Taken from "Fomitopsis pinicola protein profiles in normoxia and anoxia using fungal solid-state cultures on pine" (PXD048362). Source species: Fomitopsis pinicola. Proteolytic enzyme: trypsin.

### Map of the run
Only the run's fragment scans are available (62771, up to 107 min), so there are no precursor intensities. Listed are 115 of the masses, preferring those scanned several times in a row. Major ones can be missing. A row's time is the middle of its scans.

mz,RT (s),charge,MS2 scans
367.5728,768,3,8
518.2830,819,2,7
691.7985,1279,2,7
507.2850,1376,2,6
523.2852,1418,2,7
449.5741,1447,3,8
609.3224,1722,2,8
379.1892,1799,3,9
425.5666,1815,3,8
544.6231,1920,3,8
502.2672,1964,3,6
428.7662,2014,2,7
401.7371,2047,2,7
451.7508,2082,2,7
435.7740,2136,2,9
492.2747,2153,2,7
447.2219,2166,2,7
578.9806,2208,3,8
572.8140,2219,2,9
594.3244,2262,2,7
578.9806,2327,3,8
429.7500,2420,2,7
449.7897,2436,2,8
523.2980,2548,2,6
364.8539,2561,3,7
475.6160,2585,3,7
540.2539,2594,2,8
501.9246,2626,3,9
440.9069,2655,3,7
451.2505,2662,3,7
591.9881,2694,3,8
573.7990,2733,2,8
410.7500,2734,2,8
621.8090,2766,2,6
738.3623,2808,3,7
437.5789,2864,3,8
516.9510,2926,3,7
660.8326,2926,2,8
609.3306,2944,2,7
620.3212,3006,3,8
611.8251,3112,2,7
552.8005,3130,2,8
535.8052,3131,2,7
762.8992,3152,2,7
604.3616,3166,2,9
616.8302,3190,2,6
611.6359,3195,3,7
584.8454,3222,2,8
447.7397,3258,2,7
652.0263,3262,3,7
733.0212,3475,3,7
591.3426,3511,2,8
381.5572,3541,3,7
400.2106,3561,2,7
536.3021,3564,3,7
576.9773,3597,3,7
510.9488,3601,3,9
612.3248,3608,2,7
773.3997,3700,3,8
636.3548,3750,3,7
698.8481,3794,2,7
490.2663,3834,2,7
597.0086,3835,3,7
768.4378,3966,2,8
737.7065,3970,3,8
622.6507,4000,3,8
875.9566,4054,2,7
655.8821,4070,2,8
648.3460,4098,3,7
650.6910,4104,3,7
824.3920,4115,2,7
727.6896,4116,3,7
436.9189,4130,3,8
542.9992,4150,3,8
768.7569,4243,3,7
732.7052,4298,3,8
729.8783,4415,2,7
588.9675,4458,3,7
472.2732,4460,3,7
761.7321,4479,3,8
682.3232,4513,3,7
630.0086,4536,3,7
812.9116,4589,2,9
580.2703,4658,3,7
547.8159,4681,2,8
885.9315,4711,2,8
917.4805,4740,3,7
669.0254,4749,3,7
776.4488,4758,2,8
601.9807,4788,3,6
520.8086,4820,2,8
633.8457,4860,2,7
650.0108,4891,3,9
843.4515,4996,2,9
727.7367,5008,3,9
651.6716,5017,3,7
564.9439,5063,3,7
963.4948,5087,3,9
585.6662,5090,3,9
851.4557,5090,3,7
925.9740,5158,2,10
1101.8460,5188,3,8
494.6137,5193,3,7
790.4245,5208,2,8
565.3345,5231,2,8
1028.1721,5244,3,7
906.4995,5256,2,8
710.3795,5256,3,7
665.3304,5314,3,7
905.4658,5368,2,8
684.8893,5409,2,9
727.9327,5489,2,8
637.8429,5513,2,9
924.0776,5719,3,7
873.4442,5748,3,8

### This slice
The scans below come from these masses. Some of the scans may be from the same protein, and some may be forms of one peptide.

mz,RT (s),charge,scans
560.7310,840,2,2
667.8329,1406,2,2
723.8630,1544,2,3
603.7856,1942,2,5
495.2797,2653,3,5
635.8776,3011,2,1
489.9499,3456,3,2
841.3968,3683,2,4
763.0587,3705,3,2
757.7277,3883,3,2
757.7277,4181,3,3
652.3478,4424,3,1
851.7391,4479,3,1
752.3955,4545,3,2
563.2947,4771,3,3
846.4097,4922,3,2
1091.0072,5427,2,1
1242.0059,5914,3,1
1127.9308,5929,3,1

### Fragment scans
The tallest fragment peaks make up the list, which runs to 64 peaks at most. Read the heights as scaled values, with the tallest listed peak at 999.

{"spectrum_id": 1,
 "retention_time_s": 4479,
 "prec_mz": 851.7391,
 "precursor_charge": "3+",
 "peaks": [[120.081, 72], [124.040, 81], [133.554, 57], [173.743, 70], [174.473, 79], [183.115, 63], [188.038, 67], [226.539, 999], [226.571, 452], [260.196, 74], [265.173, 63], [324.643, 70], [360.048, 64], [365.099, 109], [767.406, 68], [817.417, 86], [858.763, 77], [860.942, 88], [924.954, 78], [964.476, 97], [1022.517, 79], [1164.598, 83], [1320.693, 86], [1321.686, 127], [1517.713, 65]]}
Leading candidate: GM[Oxidation]C[Carbamidomethyl]LNLEADNVGVSIFGNDRDIK, 90%
Fragment assignments:
120.081	immonium F
260.196	y2
365.099	b3
767.406	y14(2+)
817.417	y7
924.954	y17(2+)
964.476	y8
1164.598	y10
1320.693	y12
1321.686	y12+i

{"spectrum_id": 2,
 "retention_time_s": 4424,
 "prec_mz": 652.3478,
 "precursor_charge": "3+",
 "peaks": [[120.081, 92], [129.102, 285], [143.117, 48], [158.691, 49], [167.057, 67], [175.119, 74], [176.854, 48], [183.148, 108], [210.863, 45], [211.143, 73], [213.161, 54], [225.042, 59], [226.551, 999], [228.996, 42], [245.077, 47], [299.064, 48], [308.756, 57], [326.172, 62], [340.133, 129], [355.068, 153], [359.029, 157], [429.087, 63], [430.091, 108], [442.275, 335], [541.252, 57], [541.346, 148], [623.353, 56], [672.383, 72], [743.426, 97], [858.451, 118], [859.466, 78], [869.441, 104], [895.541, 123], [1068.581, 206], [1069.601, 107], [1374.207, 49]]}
Leading candidate: QPMMTGIKPIDAMVPIGR, 90%
Fragment assignments:
175.119	y1
326.172	PID internal
340.133	b3-17
442.275	y4
541.346	y5
672.383	y6
743.426	y7
858.451	y8
869.441	b8-18
1068.581	y10

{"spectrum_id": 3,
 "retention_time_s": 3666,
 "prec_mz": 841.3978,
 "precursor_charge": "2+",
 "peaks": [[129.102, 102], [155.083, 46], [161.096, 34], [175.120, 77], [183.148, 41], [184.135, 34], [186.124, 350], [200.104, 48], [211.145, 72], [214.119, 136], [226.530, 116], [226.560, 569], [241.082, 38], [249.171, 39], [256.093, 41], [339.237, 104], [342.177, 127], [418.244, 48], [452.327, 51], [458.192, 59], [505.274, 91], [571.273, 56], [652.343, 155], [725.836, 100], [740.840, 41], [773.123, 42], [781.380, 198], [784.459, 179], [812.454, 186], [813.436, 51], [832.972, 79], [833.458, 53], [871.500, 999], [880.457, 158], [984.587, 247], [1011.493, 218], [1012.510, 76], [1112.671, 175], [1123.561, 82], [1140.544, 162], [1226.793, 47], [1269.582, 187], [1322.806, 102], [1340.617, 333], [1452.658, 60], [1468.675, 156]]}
Leading candidate: NVQAEEMVEFSSGVR, 99%
Fragment assignments:
175.120	y1
186.124	a2
214.119	b2
342.177	b3
418.244	y4
458.192	QAEE internal
505.274	y5
652.343	y6
725.836	y13-18(2+)
781.380	y7
880.457	y8
1011.493	y9
1140.544	y10
1269.582	y11
1340.617	y12
1468.675	y13

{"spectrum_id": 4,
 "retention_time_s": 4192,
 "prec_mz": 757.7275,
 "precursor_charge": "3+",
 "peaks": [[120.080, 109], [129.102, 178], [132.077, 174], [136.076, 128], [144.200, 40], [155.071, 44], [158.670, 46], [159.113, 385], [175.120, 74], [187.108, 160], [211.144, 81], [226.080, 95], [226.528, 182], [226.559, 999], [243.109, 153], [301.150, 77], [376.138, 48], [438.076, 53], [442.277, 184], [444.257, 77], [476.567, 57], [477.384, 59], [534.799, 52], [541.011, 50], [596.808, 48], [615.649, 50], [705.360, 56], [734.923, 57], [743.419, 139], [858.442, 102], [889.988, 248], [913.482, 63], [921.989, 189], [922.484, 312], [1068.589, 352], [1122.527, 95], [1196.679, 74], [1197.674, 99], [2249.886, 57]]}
Leading candidate: SVNQPMM[Oxidation]TGIKPIDAMVPIGR, 45% / SVNQPM[Oxidation]MTGIKPIDAMVPIGR, 45%
Localization is not certain.
Fragment assignments (first sequence):
159.113	a2
175.120	y1
187.108	b2
301.150	b3
376.138	PMM[Oxidation] internal
442.277	y4
534.799	y10(2+)
743.419	y7
858.442	y8
889.988	y17-64(2+)
913.482	y17-17(2+)
921.989	y17(2+)
922.484	y17(2+)+i
1068.589	y10
1196.679	y11
1197.674	y11+i

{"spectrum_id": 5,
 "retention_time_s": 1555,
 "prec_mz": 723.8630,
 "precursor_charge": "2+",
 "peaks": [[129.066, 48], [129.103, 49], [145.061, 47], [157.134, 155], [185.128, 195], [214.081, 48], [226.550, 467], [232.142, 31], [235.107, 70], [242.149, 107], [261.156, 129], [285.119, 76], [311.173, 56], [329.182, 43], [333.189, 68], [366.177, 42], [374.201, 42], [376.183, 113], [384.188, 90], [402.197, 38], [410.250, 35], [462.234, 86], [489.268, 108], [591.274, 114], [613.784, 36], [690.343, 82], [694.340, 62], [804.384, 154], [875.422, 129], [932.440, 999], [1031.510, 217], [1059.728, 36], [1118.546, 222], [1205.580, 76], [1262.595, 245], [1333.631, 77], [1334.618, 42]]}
Leading candidate: IAGSSVGANVEETGR, 99%
Fragment assignments:
129.066	AG internal
145.061	GS internal
157.134	a2
185.128	b2
232.142	y2
242.149	b3
311.173	b4-18
329.182	b4
333.189	y3
462.234	y4
591.274	y5
690.343	y6
804.384	y7
875.422	y8
932.440	y9
1031.510	y10
1118.546	y11
1205.580	y12
1262.595	y13
1333.631	y14

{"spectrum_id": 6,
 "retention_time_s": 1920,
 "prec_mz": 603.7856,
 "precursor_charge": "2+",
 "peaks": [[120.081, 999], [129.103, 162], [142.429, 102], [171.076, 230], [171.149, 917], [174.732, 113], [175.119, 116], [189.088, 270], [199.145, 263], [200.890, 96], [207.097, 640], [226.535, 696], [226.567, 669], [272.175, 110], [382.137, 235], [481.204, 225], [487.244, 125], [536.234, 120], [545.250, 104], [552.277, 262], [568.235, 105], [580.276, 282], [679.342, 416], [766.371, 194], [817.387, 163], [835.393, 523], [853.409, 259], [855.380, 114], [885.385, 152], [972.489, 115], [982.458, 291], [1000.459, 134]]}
Leading candidate: VVEDHVSSFTS, 99%
Fragment assignments:
120.081	immonium F
171.149	a2
189.088	y2-18
199.145	b2
207.097	y2
382.137	EDH internal
481.204	VEDH internal
545.250	y10-18(2+)
552.277	a5
580.276	b5
679.342	b6
766.371	b7
835.393	b8-18
853.409	b8
982.458	b9-18
1000.459	b9

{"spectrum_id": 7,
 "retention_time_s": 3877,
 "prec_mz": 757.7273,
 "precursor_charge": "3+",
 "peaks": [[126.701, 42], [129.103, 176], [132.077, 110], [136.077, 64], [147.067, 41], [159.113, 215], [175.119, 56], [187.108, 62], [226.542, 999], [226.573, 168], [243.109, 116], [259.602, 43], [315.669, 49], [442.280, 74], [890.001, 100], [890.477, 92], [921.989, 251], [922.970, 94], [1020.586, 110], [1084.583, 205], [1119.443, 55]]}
Leading candidate: SVNQPMMTGIKPIDAM[Oxidation]VPIGR, 90%
Fragment assignments:
159.113	a2
175.119	y1
187.108	b2
442.280	y4
921.989	y17(2+)
1020.586	y10-64
1084.583	y10

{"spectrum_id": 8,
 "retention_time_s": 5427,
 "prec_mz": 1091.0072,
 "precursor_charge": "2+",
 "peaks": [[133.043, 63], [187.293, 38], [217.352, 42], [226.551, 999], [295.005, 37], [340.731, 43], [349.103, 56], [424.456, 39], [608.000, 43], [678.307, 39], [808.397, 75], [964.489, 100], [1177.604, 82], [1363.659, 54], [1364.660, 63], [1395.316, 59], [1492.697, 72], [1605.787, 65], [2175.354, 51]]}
Leading candidate: GMC[Carbamidomethyl]LNLEADNVGVSIFGNDR, 90%
Fragment assignments:
133.043	immonium C(cam)
349.103	b3
808.397	y7
964.489	y9
1177.604	y11
1363.659	y13
1364.660	y13+i
1492.697	y14
1605.787	y15

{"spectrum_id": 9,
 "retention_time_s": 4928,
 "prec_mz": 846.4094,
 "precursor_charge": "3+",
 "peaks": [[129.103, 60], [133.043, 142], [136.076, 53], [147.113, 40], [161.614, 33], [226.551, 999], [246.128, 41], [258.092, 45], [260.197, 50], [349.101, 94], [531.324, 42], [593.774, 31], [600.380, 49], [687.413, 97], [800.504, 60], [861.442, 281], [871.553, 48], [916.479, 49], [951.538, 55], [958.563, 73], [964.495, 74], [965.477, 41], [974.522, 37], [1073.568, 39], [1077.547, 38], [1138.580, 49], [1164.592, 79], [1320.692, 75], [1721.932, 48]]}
Against scan 1, the neutral mass is about 15.99 Da lighter. Recurring here: that scan's y2, y8, y10 and y12. Moved by the same mass: that scan's b3 to 349.101.
Leading candidate: GMC[Carbamidomethyl]LNLEADNVGVSIFGNDRDIK, 90%
Fragment assignments:
129.103	y1-18
133.043	immonium C(cam)
147.113	y1
260.197	y2
349.101	b3
531.324	y4
964.495	y8
1164.592	y10
1320.692	y12
Probably mixed in: KYLFGSVGVLGQTNDSAISGALIAR, charge 3, m/z 846.46; its peaks: y6 600.380, y7 687.413, y8 800.504, b9 951.538, y10 958.563

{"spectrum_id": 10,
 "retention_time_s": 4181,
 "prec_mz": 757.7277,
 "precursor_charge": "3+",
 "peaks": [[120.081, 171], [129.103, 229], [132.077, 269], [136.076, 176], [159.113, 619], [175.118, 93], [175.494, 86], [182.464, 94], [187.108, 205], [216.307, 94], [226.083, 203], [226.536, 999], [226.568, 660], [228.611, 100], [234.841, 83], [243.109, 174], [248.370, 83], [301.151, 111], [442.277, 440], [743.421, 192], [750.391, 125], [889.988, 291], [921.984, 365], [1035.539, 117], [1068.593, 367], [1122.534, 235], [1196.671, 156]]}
Leading candidate: SVNQPMM[Oxidation]TGIKPIDAMVPIGR, 45% / SVNQPM[Oxidation]MTGIKPIDAMVPIGR, 45%
Localization is not certain.
Fragment assignments (first sequence):
159.113	a2
175.118	y1
187.108	b2
301.151	b3
442.277	y4
743.421	y7
889.988	y17-64(2+)
921.984	y17(2+)
1068.593	y10
1196.671	y11

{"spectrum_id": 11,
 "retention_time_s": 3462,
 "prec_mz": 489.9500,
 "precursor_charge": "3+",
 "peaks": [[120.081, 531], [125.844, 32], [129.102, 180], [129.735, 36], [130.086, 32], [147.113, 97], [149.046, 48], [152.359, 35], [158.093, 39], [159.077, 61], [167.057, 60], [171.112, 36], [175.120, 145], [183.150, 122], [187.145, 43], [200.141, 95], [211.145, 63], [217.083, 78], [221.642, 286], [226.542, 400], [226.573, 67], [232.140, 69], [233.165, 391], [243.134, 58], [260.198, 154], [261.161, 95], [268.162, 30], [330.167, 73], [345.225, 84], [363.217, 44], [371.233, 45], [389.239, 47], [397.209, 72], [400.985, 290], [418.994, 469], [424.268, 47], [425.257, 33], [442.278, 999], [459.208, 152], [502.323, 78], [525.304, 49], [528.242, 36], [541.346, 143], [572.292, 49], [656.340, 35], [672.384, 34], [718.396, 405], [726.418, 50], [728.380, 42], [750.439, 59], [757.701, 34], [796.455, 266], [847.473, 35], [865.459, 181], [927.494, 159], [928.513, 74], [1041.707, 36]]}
Relative to scan 2, the neutral mass is about 487.19 Da lighter. The peaks in common include scan 2's y1, y4, y5 and y6.
Leading candidate: TGIKPIDAMVPIGR, 99%
Fragment assignments:
158.093	y1-17
159.077	b2
175.120	y1
221.642	y4(2+)
232.140	y2
345.225	y3
363.217	b7(2+)
397.209	PIDA internal
424.268	y4-18
425.257	y4-17
442.278	y4
541.346	y5
672.384	y6
796.455	b8
927.494	b9

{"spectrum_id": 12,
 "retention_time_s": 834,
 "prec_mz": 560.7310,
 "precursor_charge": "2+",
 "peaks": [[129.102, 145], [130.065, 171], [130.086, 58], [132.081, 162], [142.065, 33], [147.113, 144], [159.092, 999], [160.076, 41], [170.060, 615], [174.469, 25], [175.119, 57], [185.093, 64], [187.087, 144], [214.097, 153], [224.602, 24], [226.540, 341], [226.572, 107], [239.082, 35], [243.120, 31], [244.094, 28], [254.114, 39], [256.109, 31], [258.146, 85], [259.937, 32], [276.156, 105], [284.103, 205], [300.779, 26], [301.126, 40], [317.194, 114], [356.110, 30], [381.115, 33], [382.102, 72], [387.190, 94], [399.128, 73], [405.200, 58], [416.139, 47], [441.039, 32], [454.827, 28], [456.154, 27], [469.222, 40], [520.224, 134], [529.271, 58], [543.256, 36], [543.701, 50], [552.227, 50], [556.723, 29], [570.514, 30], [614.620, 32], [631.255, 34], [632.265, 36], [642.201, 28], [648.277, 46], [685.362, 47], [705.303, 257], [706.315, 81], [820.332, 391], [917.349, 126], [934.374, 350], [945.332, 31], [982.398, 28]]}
Leading candidate: WNDGQDEEK, 99%
Fragment assignments:
129.102	y1-18
130.086	y1-17
147.113	y1
159.092	immonium W
244.094	QD internal
258.146	y2-18
276.156	y2
284.103	b2-17
301.126	b2
387.190	y3-18
399.128	b3-17
405.200	y3
416.139	DGQD internal
456.154	b4-17
520.224	y4
631.255	y5-17
648.277	y5
705.303	y6
820.332	y7
917.349	y8-17
934.374	y8

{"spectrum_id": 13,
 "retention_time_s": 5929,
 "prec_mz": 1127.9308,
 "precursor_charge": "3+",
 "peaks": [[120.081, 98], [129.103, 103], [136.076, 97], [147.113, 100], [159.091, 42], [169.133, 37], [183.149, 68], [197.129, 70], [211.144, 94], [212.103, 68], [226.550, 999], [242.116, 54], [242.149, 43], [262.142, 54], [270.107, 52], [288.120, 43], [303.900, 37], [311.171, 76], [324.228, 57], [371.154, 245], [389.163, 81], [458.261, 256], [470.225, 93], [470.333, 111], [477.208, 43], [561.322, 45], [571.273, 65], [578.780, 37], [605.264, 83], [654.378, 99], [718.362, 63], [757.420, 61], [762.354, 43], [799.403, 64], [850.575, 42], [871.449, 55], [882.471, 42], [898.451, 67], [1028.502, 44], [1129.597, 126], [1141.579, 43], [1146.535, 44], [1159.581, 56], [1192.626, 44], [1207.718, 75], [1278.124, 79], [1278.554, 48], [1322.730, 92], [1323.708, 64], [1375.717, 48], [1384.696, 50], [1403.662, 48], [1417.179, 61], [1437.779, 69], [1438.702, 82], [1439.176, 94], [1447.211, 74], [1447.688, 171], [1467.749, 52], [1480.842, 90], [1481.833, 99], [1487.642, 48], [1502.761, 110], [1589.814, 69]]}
Leading candidate: QGQYQPLSMEIQVPIIYAGVNGLLDPVPVDK, 90%
Fragment assignments:
129.103	y1-18
136.076	immonium Y
147.113	y1
262.142	y2
458.261	y4
477.208	b4
605.264	b5
654.378	y6
1322.730	y13
1403.662	b12

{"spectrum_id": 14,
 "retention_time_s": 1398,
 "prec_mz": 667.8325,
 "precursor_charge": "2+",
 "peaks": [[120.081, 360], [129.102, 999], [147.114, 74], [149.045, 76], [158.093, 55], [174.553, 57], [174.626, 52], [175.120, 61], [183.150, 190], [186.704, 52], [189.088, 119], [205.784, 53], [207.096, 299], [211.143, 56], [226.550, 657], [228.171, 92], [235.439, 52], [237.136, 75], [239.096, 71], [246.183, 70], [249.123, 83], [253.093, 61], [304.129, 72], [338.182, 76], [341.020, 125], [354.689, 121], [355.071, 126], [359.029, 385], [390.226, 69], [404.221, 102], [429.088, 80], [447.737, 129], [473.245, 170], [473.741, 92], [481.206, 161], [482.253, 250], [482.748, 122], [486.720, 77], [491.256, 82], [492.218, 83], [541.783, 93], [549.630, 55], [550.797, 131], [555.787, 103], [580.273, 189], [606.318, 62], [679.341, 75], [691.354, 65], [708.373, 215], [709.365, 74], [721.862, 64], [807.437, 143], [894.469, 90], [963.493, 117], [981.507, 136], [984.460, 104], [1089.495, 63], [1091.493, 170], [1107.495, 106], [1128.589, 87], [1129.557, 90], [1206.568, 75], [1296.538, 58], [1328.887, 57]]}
Against scan 6, the neutral mass is about 128.09 Da heavier. Recurring here: that scan's y2. Moved by the same mass: scan 6's b5 to 708.373 (b6 here), b6 to 807.437 (b7 here), b7 to 894.469 (b8 here), b8 to 981.507 (b9 here).
Leading candidate: KVVEDHVSSFTS, 99%
Fragment assignments:
120.081	immonium F
189.088	y2-18
207.096	y2
211.143	b2-17
228.171	b2
354.689	b6(2+)
404.221	b7(2+)
447.737	b8(2+)
481.206	VEDH internal
482.253	b9-18(2+)
482.748	b9-17(2+)
491.256	b9(2+)
555.787	b10-18(2+)
606.318	b11-18(2+)
691.354	b6-17
708.373	b6
807.437	b7
894.469	b8
963.493	b9-18
981.507	b9
1089.495	y10-18
1107.495	y10
1128.589	b10
1206.568	y11

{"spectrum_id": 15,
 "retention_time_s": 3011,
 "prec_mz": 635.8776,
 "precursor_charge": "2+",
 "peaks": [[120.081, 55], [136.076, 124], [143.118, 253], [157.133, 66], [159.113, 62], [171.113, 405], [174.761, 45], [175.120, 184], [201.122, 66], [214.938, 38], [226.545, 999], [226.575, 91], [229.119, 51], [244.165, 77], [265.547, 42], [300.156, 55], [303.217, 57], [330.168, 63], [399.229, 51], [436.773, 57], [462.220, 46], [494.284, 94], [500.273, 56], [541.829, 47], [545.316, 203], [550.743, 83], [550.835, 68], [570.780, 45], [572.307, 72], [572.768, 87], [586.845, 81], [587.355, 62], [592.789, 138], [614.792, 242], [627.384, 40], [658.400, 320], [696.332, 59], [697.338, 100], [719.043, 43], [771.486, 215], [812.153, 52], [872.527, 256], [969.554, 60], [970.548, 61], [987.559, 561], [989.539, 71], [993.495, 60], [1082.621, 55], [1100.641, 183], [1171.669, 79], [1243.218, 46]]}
Leading candidate: VAIDTILNQKR, 99%
Fragment assignments:
143.118	a2
171.113	b2
175.120	y1
201.122	ID-28 internal
229.119	ID internal
300.156	AID internal
303.217	y2
330.168	IDT internal
399.229	b4
436.773	y7(2+)
494.284	y8(2+)
500.273	b5
541.829	y9-18(2+)
545.316	y4
658.400	y5
771.486	y6
872.527	y7
969.554	y8-18
970.548	y8-17
987.559	y8
1082.621	y9-18
1100.641	y9
1171.669	y10

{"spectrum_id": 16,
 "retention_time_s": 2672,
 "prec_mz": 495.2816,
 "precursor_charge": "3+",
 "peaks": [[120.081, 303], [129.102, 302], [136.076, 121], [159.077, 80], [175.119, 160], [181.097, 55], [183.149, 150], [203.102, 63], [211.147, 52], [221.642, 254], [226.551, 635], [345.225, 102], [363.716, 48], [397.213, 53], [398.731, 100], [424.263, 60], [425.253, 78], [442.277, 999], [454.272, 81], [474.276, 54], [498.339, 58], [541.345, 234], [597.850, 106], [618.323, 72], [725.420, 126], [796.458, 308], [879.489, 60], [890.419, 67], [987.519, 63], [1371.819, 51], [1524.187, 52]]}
Relative to scan 11, this peptide measures about 15.99 Da heavier. The peaks in common include scan 11's b2, b8, y1, y3, y4, y4(2+) and y5.
Leading candidate: TGIKPIDAM[Oxidation]VPIGR, 99%
Fragment assignments:
159.077	b2
175.119	y1
221.642	y4(2+)
345.225	y3
398.731	b8(2+)
424.263	y4-18
425.253	y4-17
442.277	y4
541.345	y5
725.420	b7
796.458	b8
879.489	b9-64
987.519	y9

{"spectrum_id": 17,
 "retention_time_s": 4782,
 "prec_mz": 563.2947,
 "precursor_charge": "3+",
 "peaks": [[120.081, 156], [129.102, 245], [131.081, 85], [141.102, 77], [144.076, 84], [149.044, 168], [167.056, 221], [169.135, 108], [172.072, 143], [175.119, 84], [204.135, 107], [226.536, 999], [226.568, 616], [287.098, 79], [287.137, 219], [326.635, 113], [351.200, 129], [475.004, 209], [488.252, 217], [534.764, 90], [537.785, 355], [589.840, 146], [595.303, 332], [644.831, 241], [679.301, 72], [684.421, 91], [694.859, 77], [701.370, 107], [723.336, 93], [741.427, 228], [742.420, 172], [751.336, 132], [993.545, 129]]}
Leading candidate: TGQIVDVPVGPELLGR with a calcium ion in place of two protons (+37.947 Da) (unlocalised), 40%
Fragment assignments:
131.081	a2
175.119	y1
287.137	b3
595.303	y11(2+)
644.831	y12(2+)
701.370	y13(2+)
723.336	a7
741.427	y7
751.336	b7

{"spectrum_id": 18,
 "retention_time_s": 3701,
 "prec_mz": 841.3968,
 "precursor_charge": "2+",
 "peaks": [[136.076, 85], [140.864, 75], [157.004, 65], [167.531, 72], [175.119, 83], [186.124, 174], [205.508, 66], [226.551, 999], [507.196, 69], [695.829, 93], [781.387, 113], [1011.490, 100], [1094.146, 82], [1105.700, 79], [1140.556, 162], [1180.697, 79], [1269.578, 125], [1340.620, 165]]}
Same precursor as scan 3. Recurring here: scan 3's y1, y7, y9, y11 and y12.
Leading candidate: NVQAEEMVEFSSGVR, 90%
Fragment assignments:
175.119	y1
186.124	a2
781.387	y7
1011.490	y9
1269.578	y11
1340.620	y12

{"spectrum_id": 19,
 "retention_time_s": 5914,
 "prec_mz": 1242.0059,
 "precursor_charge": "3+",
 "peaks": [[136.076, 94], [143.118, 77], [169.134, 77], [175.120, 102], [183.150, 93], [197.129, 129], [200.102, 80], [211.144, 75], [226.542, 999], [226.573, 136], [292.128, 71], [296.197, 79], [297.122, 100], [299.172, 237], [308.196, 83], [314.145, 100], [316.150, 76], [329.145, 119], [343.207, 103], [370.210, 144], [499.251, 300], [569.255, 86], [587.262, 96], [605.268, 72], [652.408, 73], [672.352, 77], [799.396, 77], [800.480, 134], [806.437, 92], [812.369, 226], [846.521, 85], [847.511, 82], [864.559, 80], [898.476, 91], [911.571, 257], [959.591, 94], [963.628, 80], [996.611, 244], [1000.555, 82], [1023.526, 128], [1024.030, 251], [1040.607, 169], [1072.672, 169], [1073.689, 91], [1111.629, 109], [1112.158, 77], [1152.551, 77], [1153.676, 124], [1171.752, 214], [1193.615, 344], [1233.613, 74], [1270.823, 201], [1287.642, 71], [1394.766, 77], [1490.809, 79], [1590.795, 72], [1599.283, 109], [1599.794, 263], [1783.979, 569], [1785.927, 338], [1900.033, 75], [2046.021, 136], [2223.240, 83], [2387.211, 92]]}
Relative to scan 13, the neutral mass is about 342.23 Da heavier. The peaks in common include scan 13's b5. Moved by the same mass: that scan's y4 to 800.480 (y7 here), y6 to 996.611 (y9 here).
Leading candidate: QGQYQPLSMEIQVPIIYAGVNGLLDPVPVDKITK, 60%
Fragment assignments:
136.076	immonium Y
297.122	b3-17
314.145	b3
587.262	b5-18
605.268	b5
800.480	y7
996.611	y9
1111.629	y10
1599.794	b14
2387.211	b22

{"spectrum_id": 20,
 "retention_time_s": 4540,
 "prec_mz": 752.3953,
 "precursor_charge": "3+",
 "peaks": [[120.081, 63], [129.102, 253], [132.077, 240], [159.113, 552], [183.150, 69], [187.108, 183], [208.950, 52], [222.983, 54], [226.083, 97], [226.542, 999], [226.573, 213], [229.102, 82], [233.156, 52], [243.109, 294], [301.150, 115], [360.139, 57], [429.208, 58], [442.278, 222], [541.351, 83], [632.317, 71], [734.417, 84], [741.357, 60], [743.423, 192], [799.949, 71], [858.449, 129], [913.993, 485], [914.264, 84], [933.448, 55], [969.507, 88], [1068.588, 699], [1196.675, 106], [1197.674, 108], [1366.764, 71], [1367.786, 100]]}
Relative to scan 7, this peptide measures about 16.00 Da lighter. Recurring here: that scan's b2 and y4. Shifted by that mass, divided by the ion's charge: that scan's y10 to 1068.588, y17(2+) to 913.993.
Leading candidate: SVNQPMMTGIKPIDAMVPIGR, 99%
Fragment assignments:
159.113	a2
187.108	b2
229.102	PM internal
243.109	NQ internal
301.150	b3
360.139	PMM internal
429.208	b4
442.278	y4
541.351	y5
734.417	y14(2+)
743.423	y7
799.949	y15(2+)
858.449	y8
913.993	y17(2+)
969.507	y18-17(2+)
1068.588	y10
1196.675	y11
1197.674	y11+i
1366.764	y13

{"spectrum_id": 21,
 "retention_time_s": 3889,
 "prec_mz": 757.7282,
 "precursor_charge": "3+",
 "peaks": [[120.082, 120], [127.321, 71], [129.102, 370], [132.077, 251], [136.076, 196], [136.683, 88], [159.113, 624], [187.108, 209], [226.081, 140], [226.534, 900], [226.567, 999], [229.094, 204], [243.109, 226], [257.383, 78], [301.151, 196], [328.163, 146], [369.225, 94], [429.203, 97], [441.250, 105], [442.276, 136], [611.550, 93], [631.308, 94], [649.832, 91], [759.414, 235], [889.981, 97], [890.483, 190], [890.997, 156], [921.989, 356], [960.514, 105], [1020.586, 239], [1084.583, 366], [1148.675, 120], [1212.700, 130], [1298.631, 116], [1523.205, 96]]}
The same precursor as scan 7 and at about the same time. Shared peaks include scan 7's b2, y4, y10 and y17(2+).
Leading candidate: SVNQPMMTGIKPIDAM[Oxidation]VPIGR, 90%
Fragment assignments:
159.113	a2
187.108	b2
301.151	b3
429.203	b4
442.276	y4
759.414	y7
889.981	y17-64(2+)
890.483	y17-64(2+)+i
921.989	y17(2+)
1020.586	y10-64
1084.583	y10
1148.675	y11-64
1212.700	y11

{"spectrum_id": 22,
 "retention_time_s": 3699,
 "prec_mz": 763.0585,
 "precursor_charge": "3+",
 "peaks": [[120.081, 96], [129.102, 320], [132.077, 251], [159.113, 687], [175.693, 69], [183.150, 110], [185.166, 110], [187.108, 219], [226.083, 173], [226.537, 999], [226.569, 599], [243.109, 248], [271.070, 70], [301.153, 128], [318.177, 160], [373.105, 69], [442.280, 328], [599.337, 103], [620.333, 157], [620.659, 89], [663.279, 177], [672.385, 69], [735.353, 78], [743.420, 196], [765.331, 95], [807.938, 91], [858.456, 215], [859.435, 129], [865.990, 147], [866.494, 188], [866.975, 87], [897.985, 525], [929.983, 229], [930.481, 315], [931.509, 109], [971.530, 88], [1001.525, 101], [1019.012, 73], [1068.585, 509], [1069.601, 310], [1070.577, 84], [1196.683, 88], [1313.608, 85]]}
Against scan 21, this peptide measures about 15.99 Da heavier. Recurring here: scan 21's b2, b3 and y4. Shifted by that mass, divided by the ion's charge: that scan's y17(2+) to 929.983.
Leading candidate: SVNQPM[Oxidation]M[Oxidation]TGIKPIDAMVPIGR, 99%
Fragment assignments:
159.113	a2
187.108	b2
301.153	b3
442.280	y4
663.279	PM[Oxidation]M[Oxidation]TGI internal
672.385	y6
743.420	y7
807.938	y15(2+)
858.456	y8
897.985	y17-64(2+)
929.983	y17(2+)
930.481	y17(2+)+i
971.530	y9
1068.585	y10
1196.683	y11

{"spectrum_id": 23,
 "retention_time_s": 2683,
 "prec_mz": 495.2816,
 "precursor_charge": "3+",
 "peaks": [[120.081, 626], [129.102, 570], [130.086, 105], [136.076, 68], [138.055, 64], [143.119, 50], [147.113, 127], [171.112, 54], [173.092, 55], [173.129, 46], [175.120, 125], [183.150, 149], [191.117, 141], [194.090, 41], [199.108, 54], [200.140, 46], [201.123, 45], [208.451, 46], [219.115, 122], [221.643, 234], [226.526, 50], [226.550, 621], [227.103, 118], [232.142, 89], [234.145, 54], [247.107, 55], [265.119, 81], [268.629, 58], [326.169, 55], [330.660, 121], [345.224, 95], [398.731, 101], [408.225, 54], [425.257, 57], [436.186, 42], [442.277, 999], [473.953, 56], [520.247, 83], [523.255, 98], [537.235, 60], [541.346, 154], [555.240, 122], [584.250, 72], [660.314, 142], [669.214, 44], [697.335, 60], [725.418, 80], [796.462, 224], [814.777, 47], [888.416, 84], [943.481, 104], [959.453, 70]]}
The same precursor as scan 16 and at about the same time. Shared peaks include scan 16's b7, b8, b8(2+), y1, y3, y4, y4(2+) and y5.
Leading candidate: TGIKPIDAM[Oxidation]VPIGR, 99%
Fragment assignments:
175.120	y1
221.643	y4(2+)
232.142	y2
326.169	PID internal
345.224	y3
398.731	b8(2+)
425.257	y4-17
442.277	y4
541.346	y5
725.418	b7
796.462	b8
943.481	b9

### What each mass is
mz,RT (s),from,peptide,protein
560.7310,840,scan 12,WNDGQDEEK,ATP synthase subunit alpha (A0A165MIZ7)
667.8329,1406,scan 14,KVVEDHVSSFTS,ATP synthase subunit alpha (A0A165MIZ7)
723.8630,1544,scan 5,IAGSSVGANVEETGR,ATP synthase subunit alpha (A0A165MIZ7)
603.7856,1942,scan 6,VVEDHVSSFTS,ATP synthase subunit alpha (A0A165MIZ7)
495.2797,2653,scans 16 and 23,TGIKPIDAM[Oxidation]VPIGR,ATP synthase subunit alpha (A0A165MIZ7)
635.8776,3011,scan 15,VAIDTILNQKR,ATP synthase subunit alpha (A0A165MIZ7)
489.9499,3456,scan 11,TGIKPIDAMVPIGR,ATP synthase subunit alpha (A0A165MIZ7)
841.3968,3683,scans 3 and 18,NVQAEEMVEFSSGVR,ATP synthase subunit alpha (A0A165MIZ7)
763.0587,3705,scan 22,SVNQPM[Oxidation]M[Oxidation]TGIKPIDAMVPIGR,ATP synthase subunit alpha (A0A165MIZ7)
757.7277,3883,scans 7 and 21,SVNQPMMTGIKPIDAM[Oxidation]VPIGR,ATP synthase subunit alpha (A0A165MIZ7)
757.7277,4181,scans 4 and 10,SVNQPMM[Oxidation]TGIKPIDAMVPIGR (site uncertain),ATP synthase subunit alpha (A0A165MIZ7)
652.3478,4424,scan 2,QPMMTGIKPIDAMVPIGR,ATP synthase subunit alpha (A0A165MIZ7)
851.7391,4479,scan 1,GM[Oxidation]C[Carbamidomethyl]LNLEADNVGVSIFGNDRDIK,ATP synthase subunit alpha (A0A165MIZ7)
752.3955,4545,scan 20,SVNQPMMTGIKPIDAMVPIGR,ATP synthase subunit alpha (A0A165MIZ7)
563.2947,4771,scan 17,TGQIVDVPVGPELLGR + a calcium ion in place of two protons (+37.947 Da) (site open) (only a guess),"ATP synthase subunit alpha (A0A165MIZ7), if the peptide is right"
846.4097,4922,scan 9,GMC[Carbamidomethyl]LNLEADNVGVSIFGNDRDIK,ATP synthase subunit alpha (A0A165MIZ7)
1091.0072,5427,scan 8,GMC[Carbamidomethyl]LNLEADNVGVSIFGNDR,ATP synthase subunit alpha (A0A165MIZ7)
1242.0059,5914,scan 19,QGQYQPLSMEIQVPIIYAGVNGLLDPVPVDKITK (uncertain),"ATP synthase subunit alpha (A0A165MIZ7), if the peptide is right"
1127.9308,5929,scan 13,QGQYQPLSMEIQVPIIYAGVNGLLDPVPVDK,ATP synthase subunit alpha (A0A165MIZ7)

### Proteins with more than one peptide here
- Scans 1, 2, 3, 4, 5, 6, 7, 8, 9, 10, 11, 12, 13, 14, 15, 16, 18, 20, 21, 22 and 23: 12 peptides of ATP synthase subunit alpha (DAEQUDRAFT_696683, A0A165MIZ7, Daedalea quercina). These scans cover residues 51-65, 81-118, 176-196, 213-232, 465-495 and 533-544 of its 544 residues. Scans 17 and 19 may belong here too.